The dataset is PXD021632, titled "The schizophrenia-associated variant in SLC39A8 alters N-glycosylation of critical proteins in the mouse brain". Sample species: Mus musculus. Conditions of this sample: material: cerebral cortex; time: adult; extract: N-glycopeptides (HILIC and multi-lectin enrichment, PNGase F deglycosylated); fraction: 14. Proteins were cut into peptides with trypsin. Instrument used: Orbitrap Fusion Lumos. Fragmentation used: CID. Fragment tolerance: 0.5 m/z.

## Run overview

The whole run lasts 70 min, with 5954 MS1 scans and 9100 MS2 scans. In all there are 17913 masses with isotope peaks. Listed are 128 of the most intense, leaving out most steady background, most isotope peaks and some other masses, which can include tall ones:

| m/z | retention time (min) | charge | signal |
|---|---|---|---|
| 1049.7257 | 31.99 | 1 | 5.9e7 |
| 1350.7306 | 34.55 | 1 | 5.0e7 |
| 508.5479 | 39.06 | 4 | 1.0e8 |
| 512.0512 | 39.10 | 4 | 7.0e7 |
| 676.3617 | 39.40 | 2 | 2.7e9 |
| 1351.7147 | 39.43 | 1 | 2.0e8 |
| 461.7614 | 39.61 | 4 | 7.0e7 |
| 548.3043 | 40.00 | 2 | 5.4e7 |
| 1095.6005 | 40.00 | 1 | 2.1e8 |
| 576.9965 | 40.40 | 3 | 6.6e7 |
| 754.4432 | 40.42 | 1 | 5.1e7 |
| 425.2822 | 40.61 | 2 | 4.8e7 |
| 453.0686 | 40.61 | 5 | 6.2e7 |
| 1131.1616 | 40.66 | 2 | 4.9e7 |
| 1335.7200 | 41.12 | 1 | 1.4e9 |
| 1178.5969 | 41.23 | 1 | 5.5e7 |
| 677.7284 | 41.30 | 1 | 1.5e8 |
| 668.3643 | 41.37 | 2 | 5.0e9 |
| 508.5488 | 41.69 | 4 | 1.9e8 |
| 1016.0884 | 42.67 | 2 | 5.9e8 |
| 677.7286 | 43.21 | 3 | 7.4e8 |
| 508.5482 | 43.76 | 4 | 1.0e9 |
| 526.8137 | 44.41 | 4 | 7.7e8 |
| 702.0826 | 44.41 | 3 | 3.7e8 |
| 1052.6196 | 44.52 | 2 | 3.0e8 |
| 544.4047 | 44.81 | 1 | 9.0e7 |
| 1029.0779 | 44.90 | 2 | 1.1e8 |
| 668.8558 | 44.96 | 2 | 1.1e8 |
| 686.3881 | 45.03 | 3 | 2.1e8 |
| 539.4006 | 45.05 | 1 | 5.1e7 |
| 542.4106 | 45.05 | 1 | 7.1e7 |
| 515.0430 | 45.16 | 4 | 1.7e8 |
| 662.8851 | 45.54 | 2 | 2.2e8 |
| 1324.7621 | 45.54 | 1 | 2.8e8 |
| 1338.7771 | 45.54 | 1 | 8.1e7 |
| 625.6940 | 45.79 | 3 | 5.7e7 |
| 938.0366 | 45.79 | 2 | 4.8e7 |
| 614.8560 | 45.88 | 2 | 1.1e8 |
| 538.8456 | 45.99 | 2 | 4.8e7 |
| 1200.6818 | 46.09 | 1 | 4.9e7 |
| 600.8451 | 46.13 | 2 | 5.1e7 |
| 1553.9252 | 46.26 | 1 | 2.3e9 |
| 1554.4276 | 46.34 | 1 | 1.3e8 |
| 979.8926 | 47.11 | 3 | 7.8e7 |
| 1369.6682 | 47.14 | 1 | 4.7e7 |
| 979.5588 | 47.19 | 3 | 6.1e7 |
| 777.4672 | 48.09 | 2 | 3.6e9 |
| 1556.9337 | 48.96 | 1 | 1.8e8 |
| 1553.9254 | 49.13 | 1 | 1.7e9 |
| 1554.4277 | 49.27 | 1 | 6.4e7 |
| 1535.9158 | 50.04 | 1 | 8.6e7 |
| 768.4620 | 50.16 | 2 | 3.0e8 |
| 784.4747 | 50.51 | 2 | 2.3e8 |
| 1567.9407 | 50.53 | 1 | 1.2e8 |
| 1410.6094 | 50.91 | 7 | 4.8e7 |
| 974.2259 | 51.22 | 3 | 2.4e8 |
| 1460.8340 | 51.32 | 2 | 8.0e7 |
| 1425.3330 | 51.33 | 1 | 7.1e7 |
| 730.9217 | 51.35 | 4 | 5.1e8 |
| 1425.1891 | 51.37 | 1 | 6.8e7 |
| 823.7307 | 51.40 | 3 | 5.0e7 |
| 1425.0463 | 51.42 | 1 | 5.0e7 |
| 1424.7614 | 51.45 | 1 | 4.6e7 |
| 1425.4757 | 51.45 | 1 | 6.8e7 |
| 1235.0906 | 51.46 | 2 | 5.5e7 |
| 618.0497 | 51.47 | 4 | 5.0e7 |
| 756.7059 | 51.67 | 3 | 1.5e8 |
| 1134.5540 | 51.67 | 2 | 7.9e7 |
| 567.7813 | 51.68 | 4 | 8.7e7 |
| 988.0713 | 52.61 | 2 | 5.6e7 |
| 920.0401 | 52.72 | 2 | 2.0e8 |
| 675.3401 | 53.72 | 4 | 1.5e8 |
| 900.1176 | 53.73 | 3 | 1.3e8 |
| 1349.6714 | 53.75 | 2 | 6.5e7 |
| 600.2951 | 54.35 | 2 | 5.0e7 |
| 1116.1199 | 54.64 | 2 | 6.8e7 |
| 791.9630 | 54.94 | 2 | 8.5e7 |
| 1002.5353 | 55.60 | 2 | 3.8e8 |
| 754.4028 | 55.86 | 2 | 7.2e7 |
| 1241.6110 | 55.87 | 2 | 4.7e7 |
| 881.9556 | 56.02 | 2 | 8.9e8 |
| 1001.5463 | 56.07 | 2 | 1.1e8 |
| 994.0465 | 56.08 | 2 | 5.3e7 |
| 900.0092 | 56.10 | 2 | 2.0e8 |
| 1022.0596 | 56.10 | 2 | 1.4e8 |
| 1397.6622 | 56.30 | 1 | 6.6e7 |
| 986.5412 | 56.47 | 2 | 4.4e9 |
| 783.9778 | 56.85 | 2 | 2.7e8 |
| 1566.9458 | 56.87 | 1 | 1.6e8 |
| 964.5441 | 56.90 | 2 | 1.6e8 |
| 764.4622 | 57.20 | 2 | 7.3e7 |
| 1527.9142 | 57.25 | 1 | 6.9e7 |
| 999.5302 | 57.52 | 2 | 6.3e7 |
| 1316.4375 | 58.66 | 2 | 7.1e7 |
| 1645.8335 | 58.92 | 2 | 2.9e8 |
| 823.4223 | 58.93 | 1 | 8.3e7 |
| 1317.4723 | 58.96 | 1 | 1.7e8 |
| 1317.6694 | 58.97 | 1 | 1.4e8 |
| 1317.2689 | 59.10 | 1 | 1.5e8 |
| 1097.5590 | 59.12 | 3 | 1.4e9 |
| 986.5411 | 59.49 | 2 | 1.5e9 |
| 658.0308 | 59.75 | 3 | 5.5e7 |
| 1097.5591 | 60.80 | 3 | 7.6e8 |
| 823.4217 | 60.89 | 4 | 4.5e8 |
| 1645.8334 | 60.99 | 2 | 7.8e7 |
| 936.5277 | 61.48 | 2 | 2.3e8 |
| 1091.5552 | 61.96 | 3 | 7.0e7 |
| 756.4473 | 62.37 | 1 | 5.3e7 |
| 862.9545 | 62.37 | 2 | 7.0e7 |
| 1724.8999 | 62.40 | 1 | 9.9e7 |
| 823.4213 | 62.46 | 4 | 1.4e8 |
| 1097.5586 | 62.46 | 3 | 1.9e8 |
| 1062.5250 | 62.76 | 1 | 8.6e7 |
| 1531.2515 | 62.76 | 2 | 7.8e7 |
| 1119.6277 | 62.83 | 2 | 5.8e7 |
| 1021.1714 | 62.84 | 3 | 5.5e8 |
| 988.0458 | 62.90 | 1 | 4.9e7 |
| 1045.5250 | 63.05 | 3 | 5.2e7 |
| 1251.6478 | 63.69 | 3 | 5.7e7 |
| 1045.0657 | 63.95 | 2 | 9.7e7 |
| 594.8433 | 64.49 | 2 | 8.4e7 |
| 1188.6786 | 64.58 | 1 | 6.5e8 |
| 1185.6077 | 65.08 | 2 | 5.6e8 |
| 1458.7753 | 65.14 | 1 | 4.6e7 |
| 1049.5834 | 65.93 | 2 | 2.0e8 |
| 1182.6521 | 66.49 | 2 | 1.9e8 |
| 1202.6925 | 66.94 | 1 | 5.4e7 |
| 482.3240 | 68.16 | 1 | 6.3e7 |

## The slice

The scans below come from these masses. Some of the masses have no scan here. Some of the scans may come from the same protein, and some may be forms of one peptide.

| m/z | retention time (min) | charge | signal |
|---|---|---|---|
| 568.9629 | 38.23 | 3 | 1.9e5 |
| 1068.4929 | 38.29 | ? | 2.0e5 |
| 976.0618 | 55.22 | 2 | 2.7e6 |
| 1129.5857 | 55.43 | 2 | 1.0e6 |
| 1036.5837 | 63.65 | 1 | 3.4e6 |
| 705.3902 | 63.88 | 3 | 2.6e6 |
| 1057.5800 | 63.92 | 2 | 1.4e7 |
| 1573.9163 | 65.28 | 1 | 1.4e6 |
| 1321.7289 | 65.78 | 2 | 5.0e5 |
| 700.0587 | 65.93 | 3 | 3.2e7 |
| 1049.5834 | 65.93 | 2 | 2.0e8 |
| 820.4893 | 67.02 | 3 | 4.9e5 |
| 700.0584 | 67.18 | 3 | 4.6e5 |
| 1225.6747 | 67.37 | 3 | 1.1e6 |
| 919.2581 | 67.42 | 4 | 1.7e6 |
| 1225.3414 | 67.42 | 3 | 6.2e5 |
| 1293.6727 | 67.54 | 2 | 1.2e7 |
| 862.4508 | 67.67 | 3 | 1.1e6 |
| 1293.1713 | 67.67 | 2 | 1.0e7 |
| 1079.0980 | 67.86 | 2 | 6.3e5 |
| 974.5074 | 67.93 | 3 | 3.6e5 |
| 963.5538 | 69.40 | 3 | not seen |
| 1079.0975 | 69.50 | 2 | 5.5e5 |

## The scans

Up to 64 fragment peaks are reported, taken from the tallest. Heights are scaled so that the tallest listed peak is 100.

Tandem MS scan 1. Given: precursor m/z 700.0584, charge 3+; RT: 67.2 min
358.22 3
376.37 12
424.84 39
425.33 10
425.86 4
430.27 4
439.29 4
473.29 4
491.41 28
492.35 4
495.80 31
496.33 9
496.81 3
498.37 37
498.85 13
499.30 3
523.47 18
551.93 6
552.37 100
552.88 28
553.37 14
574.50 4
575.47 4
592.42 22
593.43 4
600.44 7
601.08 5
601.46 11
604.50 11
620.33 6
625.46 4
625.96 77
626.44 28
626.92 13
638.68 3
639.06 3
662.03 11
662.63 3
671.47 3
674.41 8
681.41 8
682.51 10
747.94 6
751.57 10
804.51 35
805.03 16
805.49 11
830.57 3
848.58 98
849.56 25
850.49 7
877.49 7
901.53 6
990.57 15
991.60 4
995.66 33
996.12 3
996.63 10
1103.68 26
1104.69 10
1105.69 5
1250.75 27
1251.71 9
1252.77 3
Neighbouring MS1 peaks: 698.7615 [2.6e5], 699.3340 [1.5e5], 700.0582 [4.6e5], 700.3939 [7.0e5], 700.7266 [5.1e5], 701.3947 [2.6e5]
Peak annotations: [(376.37, "y1 +K(+229.16)"), (491.41, "y2 +N(+0.98)"), (604.50, "y3 +L"), (751.57, "y4 +F"), (848.58, "y5 +P"), (424.84, "y5++"), (995.66, "y6 +F"), (498.37, "y6++"), (877.49, "b6"), (990.57, "b7 +L"), (495.80, "b7++"), (1103.68, "b8 +I"), (552.37, "b8++"), (1250.75, "b9 +F"), (625.96, "b9++"), (674.41, "b10++ +P"), (747.94, "b11++ +F"), (804.51, "b12++ +L"), (473.29, "y2-H2O"), (830.57, "y5-H2O"), (492.35, "y2 isotope"), (991.60, "b7 isotope"), (1104.69, "b8 isotope"), (1251.71, "b9 isotope")]
Proposed sequence: (+229.16)-MTQESALIFPFLN(+0.98)K(+229.16)
Assignment confidence: 0.99

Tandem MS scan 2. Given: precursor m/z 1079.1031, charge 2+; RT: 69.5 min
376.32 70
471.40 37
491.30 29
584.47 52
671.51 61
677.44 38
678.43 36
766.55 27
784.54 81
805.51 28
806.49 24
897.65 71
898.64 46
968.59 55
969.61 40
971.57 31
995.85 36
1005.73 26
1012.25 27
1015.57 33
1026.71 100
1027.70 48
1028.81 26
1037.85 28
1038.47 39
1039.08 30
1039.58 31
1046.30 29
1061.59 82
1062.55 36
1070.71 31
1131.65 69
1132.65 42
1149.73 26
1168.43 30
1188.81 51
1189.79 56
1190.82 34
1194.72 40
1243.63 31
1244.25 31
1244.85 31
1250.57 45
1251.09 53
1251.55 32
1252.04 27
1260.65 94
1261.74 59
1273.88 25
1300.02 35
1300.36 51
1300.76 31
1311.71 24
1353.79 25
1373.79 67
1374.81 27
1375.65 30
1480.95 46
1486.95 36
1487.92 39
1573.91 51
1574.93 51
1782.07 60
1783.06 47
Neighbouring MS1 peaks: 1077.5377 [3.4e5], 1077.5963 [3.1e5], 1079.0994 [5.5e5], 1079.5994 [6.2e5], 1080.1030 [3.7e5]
Peak annotations: [(376.32, "y1 +K(+229.16)"), (491.30, "y2 +D"), (677.44, "y3 +W"), (805.51, "y4 +Q"), (968.59, "y5 +Y"), (1131.65, "y6 +Y"), (1260.65, "y7 +E"), (1373.79, "y8 +I"), (1486.95, "y9 +L"), (1573.91, "y10 +S"), (471.40, "b3 +(+229.16)-GAL"), (584.47, "b4 +L"), (671.51, "b5 +S"), (784.54, "b6 +L"), (897.65, "b7 +I"), (1026.71, "b8 +E"), (1189.79, "b9 +Y"), (1480.95, "b11 +YQ"), (1782.07, "b13 +WD"), (766.55, "b6-H2O"), (898.64, "b7 isotope"), (969.61, "y5 isotope"), (1027.70, "b8 isotope"), (1132.65, "y6 isotope"), (1190.82, "b9 isotope"), (1261.74, "y7 isotope"), (1374.81, "y8 isotope"), (1487.92, "y9 isotope"), (1574.93, "y10 isotope"), (1783.06, "b13 isotope")]
Proposed sequence: (+229.16)-GALLSLIEYYQWDK(+229.16)
Assignment confidence: 0.99

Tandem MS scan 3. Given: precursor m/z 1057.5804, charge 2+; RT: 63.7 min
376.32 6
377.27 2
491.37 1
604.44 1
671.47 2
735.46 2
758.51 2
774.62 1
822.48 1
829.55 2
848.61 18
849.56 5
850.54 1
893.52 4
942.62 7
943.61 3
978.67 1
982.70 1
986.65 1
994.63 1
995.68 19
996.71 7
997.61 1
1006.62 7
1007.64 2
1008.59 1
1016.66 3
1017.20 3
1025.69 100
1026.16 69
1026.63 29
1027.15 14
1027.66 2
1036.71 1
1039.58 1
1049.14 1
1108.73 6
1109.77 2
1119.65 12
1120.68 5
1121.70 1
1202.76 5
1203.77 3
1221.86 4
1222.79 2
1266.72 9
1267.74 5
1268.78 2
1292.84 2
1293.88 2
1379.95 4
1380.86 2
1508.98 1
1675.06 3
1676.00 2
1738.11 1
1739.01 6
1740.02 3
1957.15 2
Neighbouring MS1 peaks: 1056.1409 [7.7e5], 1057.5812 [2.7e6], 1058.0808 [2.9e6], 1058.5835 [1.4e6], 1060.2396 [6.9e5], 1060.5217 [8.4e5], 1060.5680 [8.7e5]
Relative to scan 1, the neutral mass is about 15.99 Da heavier. Recurring here: that scan's y1, y2, y3, y5 and y6. Shifted by that mass: scan 1's b6 to 893.52, b7 to 1006.62, b8 to 1119.65, b9 to 1266.72.
Peak annotations: [(376.32, "y1 +K(+229.16)"), (491.37, "y2 +N(+0.98)"), (604.44, "y3 +L"), (848.61, "y5 +PF"), (995.68, "y6 +F"), (1108.73, "y7 +I"), (1221.86, "y8 +L"), (1379.95, "y10 +SA"), (735.46, "b4"), (822.48, "b5 +S"), (893.52, "b6 +A"), (1006.62, "b7 +L"), (1119.65, "b8 +I"), (1266.72, "b9 +F"), (1739.01, "b13"), (849.56, "y5 isotope"), (996.71, "y6 isotope"), (1007.64, "b7 isotope"), (1109.77, "y7 isotope"), (1120.68, "b8 isotope"), (1222.79, "y8 isotope"), (1267.74, "b9 isotope"), (1380.86, "y10 isotope"), (1740.02, "b13 isotope")]
Proposed sequence: (+229.16)-M(+15.99)TQESALIFPFLN(+0.98)K(+229.16)
Assignment confidence: 0.99

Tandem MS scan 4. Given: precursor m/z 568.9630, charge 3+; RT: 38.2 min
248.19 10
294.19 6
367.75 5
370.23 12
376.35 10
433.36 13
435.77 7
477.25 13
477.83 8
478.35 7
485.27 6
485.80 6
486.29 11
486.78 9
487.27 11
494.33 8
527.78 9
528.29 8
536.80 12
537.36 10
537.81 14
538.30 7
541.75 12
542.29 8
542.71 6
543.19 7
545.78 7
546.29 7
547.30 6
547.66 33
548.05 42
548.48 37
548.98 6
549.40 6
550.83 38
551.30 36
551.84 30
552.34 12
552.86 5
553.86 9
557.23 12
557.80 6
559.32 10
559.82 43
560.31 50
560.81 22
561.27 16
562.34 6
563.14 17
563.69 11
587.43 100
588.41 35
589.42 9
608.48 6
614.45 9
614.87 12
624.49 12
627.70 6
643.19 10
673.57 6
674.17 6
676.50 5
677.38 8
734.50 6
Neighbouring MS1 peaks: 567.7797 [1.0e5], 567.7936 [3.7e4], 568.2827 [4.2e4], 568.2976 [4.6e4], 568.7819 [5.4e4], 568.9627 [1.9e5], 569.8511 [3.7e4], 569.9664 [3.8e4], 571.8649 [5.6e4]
Peak annotations: [(376.35, "y1 +K(+229.16)"), (587.43, "y3 +PN"), (734.50, "y4 +M(+15.99)"), (541.75, "y7++ +N(+0.98)MT"), (624.49, "b4"), (370.23, "b5++ +N(+0.98)"), (435.77, "b6++ +M"), (486.29, "b7++ +T"), (559.82, "b8++ +M(+15.99)"), (608.48, "b9++ +P"), (550.83, "b8-H2O++"), (563.14, "precursor-H2O+++"), (588.41, "y3 isotope")]
Proposed sequence: (+229.16)-SVAHN(+0.98)MTM(+15.99)PNK(+229.16)
Assignment confidence: 0.95

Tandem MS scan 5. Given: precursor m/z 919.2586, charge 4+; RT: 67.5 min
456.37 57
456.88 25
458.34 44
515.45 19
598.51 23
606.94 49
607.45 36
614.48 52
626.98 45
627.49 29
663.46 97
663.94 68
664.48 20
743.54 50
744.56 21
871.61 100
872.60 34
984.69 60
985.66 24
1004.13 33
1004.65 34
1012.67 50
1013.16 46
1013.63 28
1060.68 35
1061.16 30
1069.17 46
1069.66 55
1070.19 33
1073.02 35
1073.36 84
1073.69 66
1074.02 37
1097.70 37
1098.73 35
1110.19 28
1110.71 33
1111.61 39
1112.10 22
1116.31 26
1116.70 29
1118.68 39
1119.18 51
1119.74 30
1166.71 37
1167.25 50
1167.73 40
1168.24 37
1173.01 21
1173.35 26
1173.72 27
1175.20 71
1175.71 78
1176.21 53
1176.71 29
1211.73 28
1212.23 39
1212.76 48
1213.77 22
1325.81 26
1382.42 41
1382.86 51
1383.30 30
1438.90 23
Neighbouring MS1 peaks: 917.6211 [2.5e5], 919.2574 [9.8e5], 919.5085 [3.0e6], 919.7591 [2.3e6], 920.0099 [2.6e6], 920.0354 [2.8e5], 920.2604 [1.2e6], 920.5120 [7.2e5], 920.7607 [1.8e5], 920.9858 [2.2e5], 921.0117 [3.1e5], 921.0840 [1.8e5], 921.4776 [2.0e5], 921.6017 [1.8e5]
Peak annotations: [(598.51, "y5"), (1012.67, "y18++"), (1069.17, "y19++ +I"), (1118.68, "y20++ +V"), (1175.20, "y21++ +L"), (1073.36, "y29+++"), (1111.61, "y30+++ +D"), (458.34, "b2 +(+229.16)-ID"), (515.45, "b3 +G"), (614.48, "b4 +V"), (743.54, "b5 +E"), (871.61, "b6 +Q"), (984.69, "b7 +L"), (1212.76, "b9 +NN"), (1325.81, "b10 +I"), (1438.90, "b11 +L"), (1211.73, "b20++"), (1382.42, "b23++ +LID"), (1116.31, "b28+++"), (1167.73, "b30+++ +PG"), (744.56, "b5 isotope"), (872.60, "b6 isotope"), (985.66, "b7 isotope"), (1213.77, "b9 isotope")]
Proposed sequence: (+229.16)-IDGVEQLNNILVIGMTNRPDLIDEALLRPGR
Assignment confidence: 0.99

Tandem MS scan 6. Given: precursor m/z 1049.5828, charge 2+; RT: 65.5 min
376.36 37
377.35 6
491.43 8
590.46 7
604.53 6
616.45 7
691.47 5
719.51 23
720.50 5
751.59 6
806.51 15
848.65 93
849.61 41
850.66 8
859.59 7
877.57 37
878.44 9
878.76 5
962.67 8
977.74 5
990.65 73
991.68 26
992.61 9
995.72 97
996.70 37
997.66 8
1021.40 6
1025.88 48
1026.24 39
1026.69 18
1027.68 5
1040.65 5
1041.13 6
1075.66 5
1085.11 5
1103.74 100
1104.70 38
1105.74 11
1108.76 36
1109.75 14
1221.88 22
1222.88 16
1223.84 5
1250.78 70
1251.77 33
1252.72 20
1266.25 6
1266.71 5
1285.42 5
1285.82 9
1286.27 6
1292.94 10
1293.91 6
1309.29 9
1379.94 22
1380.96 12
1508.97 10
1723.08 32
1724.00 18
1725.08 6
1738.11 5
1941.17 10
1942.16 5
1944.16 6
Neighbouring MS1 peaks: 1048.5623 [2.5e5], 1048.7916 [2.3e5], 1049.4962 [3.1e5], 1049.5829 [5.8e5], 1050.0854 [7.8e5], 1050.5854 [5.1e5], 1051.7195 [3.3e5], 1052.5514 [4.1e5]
Same neutral mass as scan 1, at another charge, but 2 min earlier. Shared peaks include that scan's b8, b9, y1, y2, y3, y4, y5 and y6.
Peak annotations: [(376.36, "y1 +K(+229.16)"), (491.43, "y2 +N(+0.98)"), (604.53, "y3 +L"), (751.59, "y4 +F"), (848.65, "y5 +P"), (995.72, "y6 +F"), (1108.76, "y7 +I"), (1221.88, "y8 +L"), (1292.94, "y9 +A"), (1379.94, "y10 +S"), (1508.97, "y11 +E"), (1738.11, "y13 +TQ"), (590.46, "b3 +(+229.16)-MTQ"), (719.51, "b4 +E"), (806.51, "b5 +S"), (877.57, "b6 +A"), (990.65, "b7 +L"), (1103.74, "b8 +I"), (1250.78, "b9 +F"), (1723.08, "b13"), (977.74, "y6-H2O"), (859.59, "b6-H2O"), (691.47, "a4"), (962.67, "a7"), (1075.66, "a8"), (1040.65, "precursor-H2O++"), (377.35, "y1 isotope"), (720.50, "b4 isotope"), (849.61, "y5 isotope"), (878.44, "b6 isotope"), (991.68, "b7 isotope"), (996.70, "y6 isotope"), (1104.70, "b8 isotope"), (1109.75, "y7 isotope"), (1222.88, "y8 isotope"), (1251.77, "b9 isotope"), (1293.91, "y9 isotope"), (1380.96, "y10 isotope"), (1724.00, "b13 isotope")]
Proposed sequence: (+229.16)-MTQESALIFPFLN(+0.98)K(+229.16)
Assignment confidence: 0.99

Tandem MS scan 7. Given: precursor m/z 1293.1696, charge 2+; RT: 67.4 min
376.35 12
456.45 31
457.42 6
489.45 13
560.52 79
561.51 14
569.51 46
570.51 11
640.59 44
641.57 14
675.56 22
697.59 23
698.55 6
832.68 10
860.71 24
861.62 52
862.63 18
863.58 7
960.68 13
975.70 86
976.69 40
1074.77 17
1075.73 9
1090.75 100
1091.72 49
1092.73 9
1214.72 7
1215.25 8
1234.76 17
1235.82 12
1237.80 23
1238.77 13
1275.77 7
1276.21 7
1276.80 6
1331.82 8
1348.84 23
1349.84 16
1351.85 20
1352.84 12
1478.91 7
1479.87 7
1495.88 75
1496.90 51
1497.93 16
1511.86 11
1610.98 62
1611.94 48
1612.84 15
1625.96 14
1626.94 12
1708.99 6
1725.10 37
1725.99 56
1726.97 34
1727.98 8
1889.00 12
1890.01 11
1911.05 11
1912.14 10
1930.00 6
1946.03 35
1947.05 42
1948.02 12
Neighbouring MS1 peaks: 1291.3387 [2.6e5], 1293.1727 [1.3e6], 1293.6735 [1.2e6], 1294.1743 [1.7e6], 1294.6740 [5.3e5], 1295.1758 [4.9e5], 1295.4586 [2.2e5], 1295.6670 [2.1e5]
Peak annotations: [(376.35, "y1 +K(+229.16)"), (489.45, "y2 +L"), (560.52, "y3 +A"), (675.56, "y4 +D"), (861.62, "y5 +W"), (960.68, "y6 +V"), (1074.77, "y7 +N"), (1234.76, "y8 +C(+57.02)"), (1348.84, "y9 +N"), (1495.88, "y10 +F"), (1610.98, "y11 +D"), (1725.99, "y12 +D"), (1889.00, "y13 +Y"), (1946.03, "y14 +G"), (456.45, "b2 +(+229.16)-LL"), (569.51, "b3 +L"), (640.59, "b4 +A"), (697.59, "b5 +G"), (860.71, "b6 +Y"), (975.70, "b7 +D"), (1090.75, "b8 +D"), (1237.80, "b9 +F"), (1351.85, "b10 +N"), (1511.86, "b11 +C(+57.02)"), (1625.96, "b12 +N"), (1725.10, "b13 +V"), (1911.05, "b14 +W"), (1331.82, "y9-NH3"), (1478.91, "y10-NH3"), (1708.99, "y12-NH3"), (832.68, "a6"), (457.42, "b2 isotope"), (561.51, "y3 isotope"), (570.51, "b3 isotope"), (641.57, "b4 isotope"), (698.55, "b5 isotope"), (862.63, "y5 isotope"), (976.69, "b7 isotope"), (1075.73, "y7 isotope"), (1091.72, "b8 isotope"), (1235.82, "y8 isotope"), (1238.77, "b9 isotope"), (1349.84, "y9 isotope"), (1352.84, "b10 isotope"), (1479.87, "y10-NH3 isotope"), (1496.90, "y10 isotope"), (1611.94, "y11 isotope"), (1626.94, "b12 isotope"), (1726.97, "y12 isotope"), (1890.01, "y13 isotope"), (1912.14, "b14 isotope"), (1947.05, "y14 isotope")]
Proposed sequence: (+229.16)-LLLAGYDDFNC(+57.02)NVWDALK(+229.16)
Assignment confidence: 0.99

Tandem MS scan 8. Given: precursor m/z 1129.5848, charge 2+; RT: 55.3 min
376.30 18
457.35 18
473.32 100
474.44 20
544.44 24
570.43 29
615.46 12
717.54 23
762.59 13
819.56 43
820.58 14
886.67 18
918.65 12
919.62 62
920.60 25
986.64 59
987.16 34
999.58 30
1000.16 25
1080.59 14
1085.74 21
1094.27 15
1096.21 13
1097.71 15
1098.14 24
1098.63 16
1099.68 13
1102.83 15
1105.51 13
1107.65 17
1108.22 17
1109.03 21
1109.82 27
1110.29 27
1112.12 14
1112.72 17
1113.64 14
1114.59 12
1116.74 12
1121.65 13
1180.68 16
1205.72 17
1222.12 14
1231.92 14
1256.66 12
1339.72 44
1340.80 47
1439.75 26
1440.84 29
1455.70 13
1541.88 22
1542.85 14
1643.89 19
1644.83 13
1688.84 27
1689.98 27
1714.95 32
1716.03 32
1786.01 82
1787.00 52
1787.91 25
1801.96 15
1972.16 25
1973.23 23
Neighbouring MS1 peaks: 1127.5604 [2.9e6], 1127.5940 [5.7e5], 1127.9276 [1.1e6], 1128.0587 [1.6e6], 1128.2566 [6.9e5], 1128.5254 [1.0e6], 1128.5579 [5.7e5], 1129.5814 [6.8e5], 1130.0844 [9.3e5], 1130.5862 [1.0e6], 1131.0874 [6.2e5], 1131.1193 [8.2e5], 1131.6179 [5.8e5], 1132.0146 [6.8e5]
Peak annotations: [(376.30, "y1 +K(+229.16)"), (473.32, "y2 +P"), (544.44, "y3 +A"), (615.46, "y4 +A"), (762.59, "y5 +F"), (819.56, "y6 +G"), (918.65, "y7 +V"), (1339.72, "y10 +C(+57.02)TC(+57.02)"), (1541.88, "y12 +SN(+0.98)"), (1688.84, "y13 +F"), (1801.96, "y14 +I"), (457.35, "b2 +(+229.16)-NI"), (570.43, "b3 +I"), (717.54, "b4 +F"), (919.62, "b6 +SN(+0.98)"), (1180.68, "b8 +C(+57.02)T"), (1340.80, "b9 +C(+57.02)"), (1439.75, "b10 +V"), (1643.89, "b12 +GF"), (1714.95, "b13 +A"), (1786.01, "b14 +A"), (474.44, "y2 isotope"), (820.58, "y6 isotope"), (920.60, "b6 isotope"), (1440.84, "b10 isotope"), (1542.85, "y12 isotope"), (1644.83, "b12 isotope"), (1689.98, "y13 isotope"), (1716.03, "b13 isotope"), (1787.00, "b14 isotope")]
Proposed sequence: (+229.16)-NIIFSN(+0.98)C(+57.02)TC(+57.02)VGFAAPK(+229.16)
Assignment confidence: 0.98

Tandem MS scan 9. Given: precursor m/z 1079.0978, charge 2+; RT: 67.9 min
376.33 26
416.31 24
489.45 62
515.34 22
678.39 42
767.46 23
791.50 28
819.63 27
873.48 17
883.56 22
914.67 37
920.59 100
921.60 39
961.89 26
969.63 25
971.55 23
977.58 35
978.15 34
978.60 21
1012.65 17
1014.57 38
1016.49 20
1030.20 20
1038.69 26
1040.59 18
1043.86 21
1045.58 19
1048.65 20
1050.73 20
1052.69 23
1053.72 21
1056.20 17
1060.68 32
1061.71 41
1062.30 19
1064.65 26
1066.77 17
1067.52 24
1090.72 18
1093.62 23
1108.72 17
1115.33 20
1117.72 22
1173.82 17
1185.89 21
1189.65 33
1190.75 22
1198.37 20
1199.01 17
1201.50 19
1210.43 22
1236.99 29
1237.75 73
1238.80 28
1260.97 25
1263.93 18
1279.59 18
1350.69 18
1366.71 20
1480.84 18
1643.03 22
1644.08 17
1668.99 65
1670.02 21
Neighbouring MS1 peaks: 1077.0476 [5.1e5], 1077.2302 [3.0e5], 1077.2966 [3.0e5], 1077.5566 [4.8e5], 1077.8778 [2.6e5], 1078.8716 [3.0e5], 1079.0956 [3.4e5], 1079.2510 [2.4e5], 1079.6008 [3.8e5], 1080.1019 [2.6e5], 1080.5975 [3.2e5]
Peak annotations: [(376.33, "y1 +K(+229.16)"), (489.45, "y2 +I"), (819.63, "y6"), (1067.52, "y8 +FT"), (1237.75, "y10 +GI"), (1366.71, "y11 +E"), (1643.03, "y13 +YL"), (416.31, "b1 +(+229.16)-W"), (515.34, "b2 +V"), (678.39, "b3 +Y"), (791.50, "b4 +L"), (977.58, "b6 +EG"), (1090.72, "b7 +I"), (1668.99, "b13"), (920.59, "y7 or b5"), (1238.80, "y10 isotope"), (1644.08, "y13 isotope"), (1670.02, "b13 isotope")]
Proposed sequence: (+229.16)-WVYLEGIFTGSADIK(+229.16)
Assignment confidence: 0.99

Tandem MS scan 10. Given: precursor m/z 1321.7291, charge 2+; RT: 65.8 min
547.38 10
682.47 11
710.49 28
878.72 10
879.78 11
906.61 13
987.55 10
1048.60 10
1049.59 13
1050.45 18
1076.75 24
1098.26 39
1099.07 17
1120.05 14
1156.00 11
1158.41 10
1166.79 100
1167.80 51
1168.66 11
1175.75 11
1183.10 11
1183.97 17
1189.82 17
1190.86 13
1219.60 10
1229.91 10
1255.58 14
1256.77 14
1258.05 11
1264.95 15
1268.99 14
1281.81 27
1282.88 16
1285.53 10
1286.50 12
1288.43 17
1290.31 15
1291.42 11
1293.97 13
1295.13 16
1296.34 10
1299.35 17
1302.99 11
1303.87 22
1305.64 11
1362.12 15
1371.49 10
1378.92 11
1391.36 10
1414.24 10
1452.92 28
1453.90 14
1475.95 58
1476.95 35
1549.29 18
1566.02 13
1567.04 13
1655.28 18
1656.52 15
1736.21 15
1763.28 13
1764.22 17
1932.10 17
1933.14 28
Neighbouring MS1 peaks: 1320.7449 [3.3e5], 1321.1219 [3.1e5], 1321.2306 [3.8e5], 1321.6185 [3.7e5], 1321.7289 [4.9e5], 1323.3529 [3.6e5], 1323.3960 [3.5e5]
Peak annotations: [(1166.79, "y9"), (1281.81, "y10 +N(+0.98)"), (1452.92, "y12 +GN"), (1566.02, "y13 +I"), (1932.10, "y17"), (547.38, "b3 +(+229.16)-IFG"), (710.49, "b4 +Y"), (906.61, "b6 +PV"), (1076.75, "b8 +GI"), (1189.82, "b9 +I"), (1475.95, "b12 +GNN(+0.98)"), (682.47, "a4"), (878.72, "a6"), (1167.80, "y9 isotope"), (1190.86, "b9 isotope"), (1282.88, "y10 isotope"), (1453.90, "y12 isotope"), (1476.95, "b12 isotope"), (1567.04, "y13 isotope")]
Proposed sequence: (+229.16)-IFGYPVGIIGNN(+0.98)GVLFSESAK(+229.16) with an M+1 precursor
Assignment confidence: 0.45
Alternatives: (+229.16)-IFGYPVGIIGN(+0.98)N(+0.98)GVLFSESAK(+229.16) (prob. 0.15)
Deamidation and a 13C precursor both add about 1 Da.

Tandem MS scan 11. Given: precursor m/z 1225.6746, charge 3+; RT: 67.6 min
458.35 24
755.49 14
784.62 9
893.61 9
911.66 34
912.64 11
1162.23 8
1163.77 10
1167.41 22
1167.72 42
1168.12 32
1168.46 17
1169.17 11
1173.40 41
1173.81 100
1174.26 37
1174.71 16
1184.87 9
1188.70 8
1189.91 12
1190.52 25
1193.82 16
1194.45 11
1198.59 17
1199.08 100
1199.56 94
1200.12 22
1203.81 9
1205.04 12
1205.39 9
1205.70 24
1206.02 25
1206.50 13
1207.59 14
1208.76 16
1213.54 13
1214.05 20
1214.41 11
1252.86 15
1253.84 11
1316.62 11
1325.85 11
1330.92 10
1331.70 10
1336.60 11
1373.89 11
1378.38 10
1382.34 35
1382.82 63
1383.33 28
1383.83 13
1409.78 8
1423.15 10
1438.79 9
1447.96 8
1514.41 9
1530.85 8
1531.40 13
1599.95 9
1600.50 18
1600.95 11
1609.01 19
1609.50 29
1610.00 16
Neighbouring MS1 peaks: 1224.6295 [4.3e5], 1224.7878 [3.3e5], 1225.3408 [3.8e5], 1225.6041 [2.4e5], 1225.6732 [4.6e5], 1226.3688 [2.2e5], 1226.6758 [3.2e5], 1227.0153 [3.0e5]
Peak annotations: [(911.66, "y8"), (1252.86, "y11 +LID"), (1530.85, "y27++"), (1609.01, "y29++ +GV"), (458.35, "b2 +(+229.16)-ID"), (1325.85, "b10"), (1438.79, "b11 +L"), (1382.34, "b23++"), (1167.72, "b30+++"), (893.61, "y8-H2O"), (912.64, "y8 isotope"), (1253.84, "y11 isotope")]
Proposed sequence: (+229.16)-IDGVEQLNNILVIGMTNRPDLIDEALLRPGR with an M+1 precursor
Assignment confidence: 0.45
Alternatives: (+229.16)-IDGVEQLNN(+0.98)ILVIGMTNRPDLIDEALLRPGR (prob. 0.05)

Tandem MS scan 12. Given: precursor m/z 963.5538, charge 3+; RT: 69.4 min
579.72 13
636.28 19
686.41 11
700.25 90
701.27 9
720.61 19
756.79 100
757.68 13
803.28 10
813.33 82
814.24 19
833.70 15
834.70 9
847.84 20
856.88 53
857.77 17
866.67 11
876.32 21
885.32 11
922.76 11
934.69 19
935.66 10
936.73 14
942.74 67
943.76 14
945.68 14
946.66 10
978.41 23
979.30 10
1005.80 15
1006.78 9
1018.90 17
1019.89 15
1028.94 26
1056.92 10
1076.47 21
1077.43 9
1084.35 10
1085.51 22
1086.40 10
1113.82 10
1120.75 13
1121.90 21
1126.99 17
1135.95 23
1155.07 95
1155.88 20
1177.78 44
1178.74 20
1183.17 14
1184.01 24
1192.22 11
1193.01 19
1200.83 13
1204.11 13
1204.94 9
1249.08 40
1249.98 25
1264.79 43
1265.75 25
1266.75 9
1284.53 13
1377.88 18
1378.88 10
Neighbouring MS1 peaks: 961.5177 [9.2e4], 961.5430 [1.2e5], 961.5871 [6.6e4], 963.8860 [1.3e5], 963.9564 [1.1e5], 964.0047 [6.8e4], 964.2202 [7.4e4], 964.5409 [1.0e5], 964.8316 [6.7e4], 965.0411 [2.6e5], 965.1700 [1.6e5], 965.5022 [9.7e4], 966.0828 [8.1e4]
Peak annotations: [(720.61, "y6"), (833.70, "y7 +L"), (934.69, "y8 +T"), (1005.80, "y9 +A"), (1120.75, "y10 +N(+0.98)"), (1177.78, "y11 +G"), (1264.79, "y12 +S"), (1377.88, "y13 +L"), (866.67, "y16++ +LQL"), (579.72, "b6++"), (636.28, "b7++ +L"), (700.25, "b8++ +Q"), (756.79, "b9++ +L"), (813.33, "b10++ +L"), (856.88, "b11++ +S"), (885.32, "b12++ +G"), (942.74, "b13++ +N(+0.98)"), (978.41, "b14++ +A"), (1085.51, "b16++ +TL"), (1135.95, "b17++ +T"), (1192.22, "b18++ +L"), (1249.08, "b19++ +I"), (1284.53, "b20++ +A"), (1028.94, "b15++ or y19-H2O++"), (834.70, "y7 isotope"), (935.66, "y8 isotope"), (1006.78, "y9 isotope"), (1178.74, "y11 isotope"), (1265.75, "y12 isotope"), (1378.88, "y13 isotope")]
Proposed sequence: (+229.16)-K(+229.16)LDNEVLQLLSGN(+0.98)ATLTLIAM(+15.99)R
Assignment confidence: 0.95

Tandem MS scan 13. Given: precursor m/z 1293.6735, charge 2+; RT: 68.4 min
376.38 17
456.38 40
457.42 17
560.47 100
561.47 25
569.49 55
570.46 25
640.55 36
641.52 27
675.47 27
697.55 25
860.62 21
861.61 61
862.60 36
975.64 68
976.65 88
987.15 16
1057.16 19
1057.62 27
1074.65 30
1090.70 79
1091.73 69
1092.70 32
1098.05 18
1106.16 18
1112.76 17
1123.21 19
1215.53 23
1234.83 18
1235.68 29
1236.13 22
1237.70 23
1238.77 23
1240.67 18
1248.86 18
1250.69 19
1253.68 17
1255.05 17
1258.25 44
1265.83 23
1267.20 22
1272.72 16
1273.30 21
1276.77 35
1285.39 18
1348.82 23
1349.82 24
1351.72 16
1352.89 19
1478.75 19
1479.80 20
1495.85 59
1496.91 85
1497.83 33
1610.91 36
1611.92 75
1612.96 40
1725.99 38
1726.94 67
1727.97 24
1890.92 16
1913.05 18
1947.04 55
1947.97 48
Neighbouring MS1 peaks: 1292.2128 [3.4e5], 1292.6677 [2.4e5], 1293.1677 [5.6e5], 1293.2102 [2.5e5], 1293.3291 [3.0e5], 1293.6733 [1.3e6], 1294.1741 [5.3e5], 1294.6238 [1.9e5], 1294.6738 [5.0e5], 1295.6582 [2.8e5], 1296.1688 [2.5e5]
Peak annotations: [(376.38, "y1 +K(+229.16)"), (560.47, "y3 +AL"), (675.47, "y4 +D"), (861.61, "y5 +W"), (1074.65, "y7 +NV"), (1234.83, "y8 +C(+57.02)"), (1348.82, "y9 +N"), (1495.85, "y10 +F"), (1610.91, "y11 +D"), (1725.99, "y12 +D"), (456.38, "b2 +(+229.16)-LL"), (569.49, "b3 +L"), (640.55, "b4 +A"), (697.55, "b5 +G"), (860.62, "b6 +Y"), (975.64, "b7 +D"), (1090.70, "b8 +D"), (1237.70, "b9 +F"), (1351.72, "b10 +N"), (1057.62, "y7-NH3"), (1478.75, "y10-NH3"), (561.47, "y3 isotope"), (570.46, "b3 isotope"), (862.60, "y5 isotope"), (1091.73, "b8 isotope"), (1238.77, "b9 isotope"), (1349.82, "y9 isotope"), (1479.80, "y10-NH3 isotope")]
Proposed sequence: (+229.16)-LLLAGYDDFNC(+57.02)NVWDALK(+229.16) with an M+1 precursor
Assignment confidence: 0.60
Alternatives: (+229.16)-LLLAGYDDFN(+0.98)C(+57.02)NVWDALK(+229.16) (prob. 0.25)

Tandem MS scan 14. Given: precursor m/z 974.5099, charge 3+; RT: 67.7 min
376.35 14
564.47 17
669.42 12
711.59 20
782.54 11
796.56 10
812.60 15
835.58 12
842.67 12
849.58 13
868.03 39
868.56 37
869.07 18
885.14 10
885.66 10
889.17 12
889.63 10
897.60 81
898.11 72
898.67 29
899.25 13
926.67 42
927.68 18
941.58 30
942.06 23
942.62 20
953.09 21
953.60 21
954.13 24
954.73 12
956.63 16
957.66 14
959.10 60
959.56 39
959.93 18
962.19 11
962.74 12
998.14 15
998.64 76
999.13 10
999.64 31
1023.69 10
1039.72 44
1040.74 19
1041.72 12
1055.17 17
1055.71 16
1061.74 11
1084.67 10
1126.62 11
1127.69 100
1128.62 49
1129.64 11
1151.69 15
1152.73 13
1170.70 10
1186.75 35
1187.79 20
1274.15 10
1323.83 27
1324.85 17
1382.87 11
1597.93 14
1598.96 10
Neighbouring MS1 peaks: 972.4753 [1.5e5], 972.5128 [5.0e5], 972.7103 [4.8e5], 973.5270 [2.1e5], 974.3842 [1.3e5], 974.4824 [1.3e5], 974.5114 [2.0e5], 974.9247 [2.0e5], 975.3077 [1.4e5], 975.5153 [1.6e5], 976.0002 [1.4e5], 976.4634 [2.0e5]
Peak annotations: [(376.35, "y1 +K(+229.16)"), (564.47, "y3 +TS"), (711.59, "y4 +F"), (812.60, "y5 +T"), (926.67, "y6 +N"), (1039.72, "y7 +L"), (1186.75, "y8 +F"), (1323.83, "y9 +H"), (897.60, "y13++"), (962.19, "y14++ +E"), (1126.62, "y17++ +ITD"), (669.42, "b3 +(+229.16)-YFE"), (782.54, "b4 +I"), (998.64, "b6 +TD"), (1127.69, "b7 +E"), (1597.93, "b11"), (868.03, "b12++ +H"), (941.58, "b13++ +F"), (998.14, "b14++ +L"), (1055.17, "b15++ +N"), (953.09, "y14-H2O++"), (927.68, "y6 isotope"), (1040.74, "y7 isotope"), (1128.62, "b7 isotope"), (1187.79, "y8 isotope"), (1324.85, "y9 isotope"), (1598.96, "b11 isotope")]
Proposed sequence: (+229.16)-YFEITDEPPYIHFLNTFTSK(+229.16) with an M+1 precursor
Assignment confidence: 0.85

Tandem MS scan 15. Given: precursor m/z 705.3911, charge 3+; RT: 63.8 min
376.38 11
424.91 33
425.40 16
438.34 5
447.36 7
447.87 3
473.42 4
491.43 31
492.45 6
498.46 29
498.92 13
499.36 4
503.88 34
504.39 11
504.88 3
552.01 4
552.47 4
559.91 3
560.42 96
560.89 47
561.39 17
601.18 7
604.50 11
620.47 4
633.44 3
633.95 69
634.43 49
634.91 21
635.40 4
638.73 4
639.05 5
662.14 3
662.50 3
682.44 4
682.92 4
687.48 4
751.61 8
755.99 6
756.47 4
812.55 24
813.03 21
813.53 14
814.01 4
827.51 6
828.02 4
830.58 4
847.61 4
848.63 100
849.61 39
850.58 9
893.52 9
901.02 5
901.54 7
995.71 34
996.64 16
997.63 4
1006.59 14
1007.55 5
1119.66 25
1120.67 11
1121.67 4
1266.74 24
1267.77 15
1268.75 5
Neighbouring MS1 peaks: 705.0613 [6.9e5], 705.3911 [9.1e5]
Same neutral mass as scan 3, at another charge and at about the same time. The peaks in common include scan 3's b7, b8, b9, y1, y2, y3, y5 and y6.
Peak annotations: [(376.38, "y1 +K(+229.16)"), (491.43, "y2 +N(+0.98)"), (604.50, "y3 +L"), (751.61, "y4 +F"), (848.63, "y5 +P"), (424.91, "y5++"), (995.71, "y6 +F"), (498.46, "y6++"), (893.52, "b6"), (1006.59, "b7 +L"), (503.88, "b7++"), (1119.66, "b8 +I"), (560.42, "b8++"), (1266.74, "b9 +F"), (633.95, "b9++"), (682.44, "b10++ +P"), (755.99, "b11++ +F"), (812.55, "b12++ +L"), (473.42, "y2-H2O"), (830.58, "y5-H2O"), (492.45, "y2 isotope"), (849.61, "y5 isotope"), (996.64, "y6 isotope"), (1007.55, "b7 isotope"), (1120.67, "b8 isotope"), (1267.77, "b9 isotope")]
Proposed sequence: (+229.16)-M(+15.99)TQESALIFPFLN(+0.98)K(+229.16)
Assignment confidence: 0.99

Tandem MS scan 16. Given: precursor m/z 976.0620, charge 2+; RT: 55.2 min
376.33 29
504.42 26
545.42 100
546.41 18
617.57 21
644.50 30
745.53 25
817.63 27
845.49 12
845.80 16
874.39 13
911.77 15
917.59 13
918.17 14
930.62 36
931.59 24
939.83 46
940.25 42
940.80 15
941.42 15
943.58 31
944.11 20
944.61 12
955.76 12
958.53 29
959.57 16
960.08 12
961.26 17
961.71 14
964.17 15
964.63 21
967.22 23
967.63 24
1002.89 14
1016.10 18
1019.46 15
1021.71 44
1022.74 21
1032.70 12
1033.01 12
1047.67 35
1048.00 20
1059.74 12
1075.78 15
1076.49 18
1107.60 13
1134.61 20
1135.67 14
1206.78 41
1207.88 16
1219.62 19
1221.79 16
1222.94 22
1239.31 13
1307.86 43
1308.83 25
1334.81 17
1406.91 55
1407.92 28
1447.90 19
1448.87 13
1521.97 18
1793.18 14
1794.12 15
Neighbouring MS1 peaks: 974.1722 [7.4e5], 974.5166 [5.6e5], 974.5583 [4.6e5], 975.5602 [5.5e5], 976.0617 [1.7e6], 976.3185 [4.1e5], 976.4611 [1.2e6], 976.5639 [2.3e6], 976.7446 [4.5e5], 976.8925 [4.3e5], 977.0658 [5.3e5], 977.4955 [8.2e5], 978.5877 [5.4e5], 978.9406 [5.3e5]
Peak annotations: [(376.33, "y1 +K(+229.16)"), (504.42, "y2 +Q"), (617.57, "y3 +I"), (817.63, "y5 +SL"), (964.63, "y6 +F"), (1021.71, "y7 +G"), (1206.78, "y9 +GQ"), (1307.86, "y10 +T"), (1406.91, "y11 +V"), (1521.97, "y12 +N(+0.98)"), (545.42, "b3 +(+229.16)-SIN(+0.98)"), (644.50, "b4 +V"), (745.53, "b5 +T"), (930.62, "b7 +GQ"), (1134.61, "b9 +GF"), (1221.79, "b10 +S"), (1334.81, "b11 +L"), (1447.90, "b12 +I"), (967.22, "precursor-H2O++"), (546.41, "b3 isotope"), (931.59, "b7 isotope"), (1022.74, "y7 isotope"), (1135.67, "b9 isotope"), (1207.88, "y9 isotope"), (1308.83, "y10 isotope"), (1407.92, "y11 isotope"), (1448.87, "b12 isotope")]
Proposed sequence: (+229.16)-SIN(+0.98)VTGQGFSLIQK(+229.16)
Assignment confidence: 0.98

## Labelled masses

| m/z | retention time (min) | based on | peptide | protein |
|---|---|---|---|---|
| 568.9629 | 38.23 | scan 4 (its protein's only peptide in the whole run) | (+229.16)-SVAHN(+0.98)MTM(+15.99)PNK(+229.16) | Gabra1 (or a close relative) (rests on one peptide) |
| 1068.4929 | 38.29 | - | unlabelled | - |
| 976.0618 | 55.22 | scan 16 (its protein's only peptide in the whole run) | (+229.16)-SIN(+0.98)VTGQGFSLIQK(+229.16) | Plxnb2 (rests on one peptide) |
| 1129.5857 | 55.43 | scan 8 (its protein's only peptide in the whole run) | (+229.16)-NIIFSN(+0.98)C(+57.02)TC(+57.02)VGFAAPK(+229.16) | Slco1c1 (rests on one peptide) |
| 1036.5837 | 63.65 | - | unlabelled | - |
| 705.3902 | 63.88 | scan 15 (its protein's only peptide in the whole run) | (+229.16)-M(+15.99)TQESALIFPFLN(+0.98)K(+229.16) | Cadm3 (rests on one peptide) |
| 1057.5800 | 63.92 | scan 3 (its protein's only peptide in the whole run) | (+229.16)-M(+15.99)TQESALIFPFLN(+0.98)K(+229.16) | Cadm3 (rests on one peptide) |
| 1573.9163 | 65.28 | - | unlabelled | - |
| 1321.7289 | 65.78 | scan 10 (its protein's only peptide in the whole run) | (+229.16)-IFGYPVGIIGNN(+0.98)GVLFSESAK(+229.16) with an M+1 precursor (only a guess) | Mccc2, if the peptide is right (rests on one peptide) |
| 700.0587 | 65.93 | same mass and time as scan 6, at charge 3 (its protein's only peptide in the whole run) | (+229.16)-MTQESALIFPFLN(+0.98)K(+229.16) | Cadm3 (rests on one peptide) |
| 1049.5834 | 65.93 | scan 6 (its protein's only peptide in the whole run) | (+229.16)-MTQESALIFPFLN(+0.98)K(+229.16) | Cadm3 (rests on one peptide) |
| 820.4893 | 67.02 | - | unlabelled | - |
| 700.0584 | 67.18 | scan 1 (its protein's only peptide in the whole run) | (+229.16)-MTQESALIFPFLN(+0.98)K(+229.16) | Cadm3 (rests on one peptide) |
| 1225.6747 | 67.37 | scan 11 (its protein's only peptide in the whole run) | (+229.16)-IDGVEQLNNILVIGMTNRPDLIDEALLRPGR with an M+1 precursor (only a guess) | Nsf, if the peptide is right (rests on one peptide) |
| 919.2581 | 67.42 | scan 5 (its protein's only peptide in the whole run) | (+229.16)-IDGVEQLNNILVIGMTNRPDLIDEALLRPGR | Nsf (rests on one peptide) |
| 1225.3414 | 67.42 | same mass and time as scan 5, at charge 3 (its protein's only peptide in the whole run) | (+229.16)-IDGVEQLNNILVIGMTNRPDLIDEALLRPGR | Nsf (rests on one peptide) |
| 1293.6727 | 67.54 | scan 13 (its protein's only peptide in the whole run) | (+229.16)-LLLAGYDDFNC(+57.02)NVWDALK(+229.16) with an M+1 precursor (modification uncertain) | Gnb1 (rests on one peptide) |
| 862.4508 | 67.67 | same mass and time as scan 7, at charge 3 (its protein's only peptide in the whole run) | (+229.16)-LLLAGYDDFNC(+57.02)NVWDALK(+229.16) | Gnb1 (rests on one peptide) |
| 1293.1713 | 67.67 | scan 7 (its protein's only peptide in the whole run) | (+229.16)-LLLAGYDDFNC(+57.02)NVWDALK(+229.16) | Gnb1 (rests on one peptide) |
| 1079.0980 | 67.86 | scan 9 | (+229.16)-WVYLEGIFTGSADIK(+229.16) | Dync1h1 |
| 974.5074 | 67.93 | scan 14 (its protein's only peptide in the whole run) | (+229.16)-YFEITDEPPYIHFLNTFTSK(+229.16) with an M+1 precursor | Coro1b (rests on one peptide) |
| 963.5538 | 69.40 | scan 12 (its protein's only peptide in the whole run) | (+229.16)-K(+229.16)LDNEVLQLLSGN(+0.98)ATLTLIAM(+15.99)R | Vcam1 (rests on one peptide) |
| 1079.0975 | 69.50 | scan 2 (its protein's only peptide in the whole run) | (+229.16)-GALLSLIEYYQWDK(+229.16) | Gria2 (rests on one peptide) |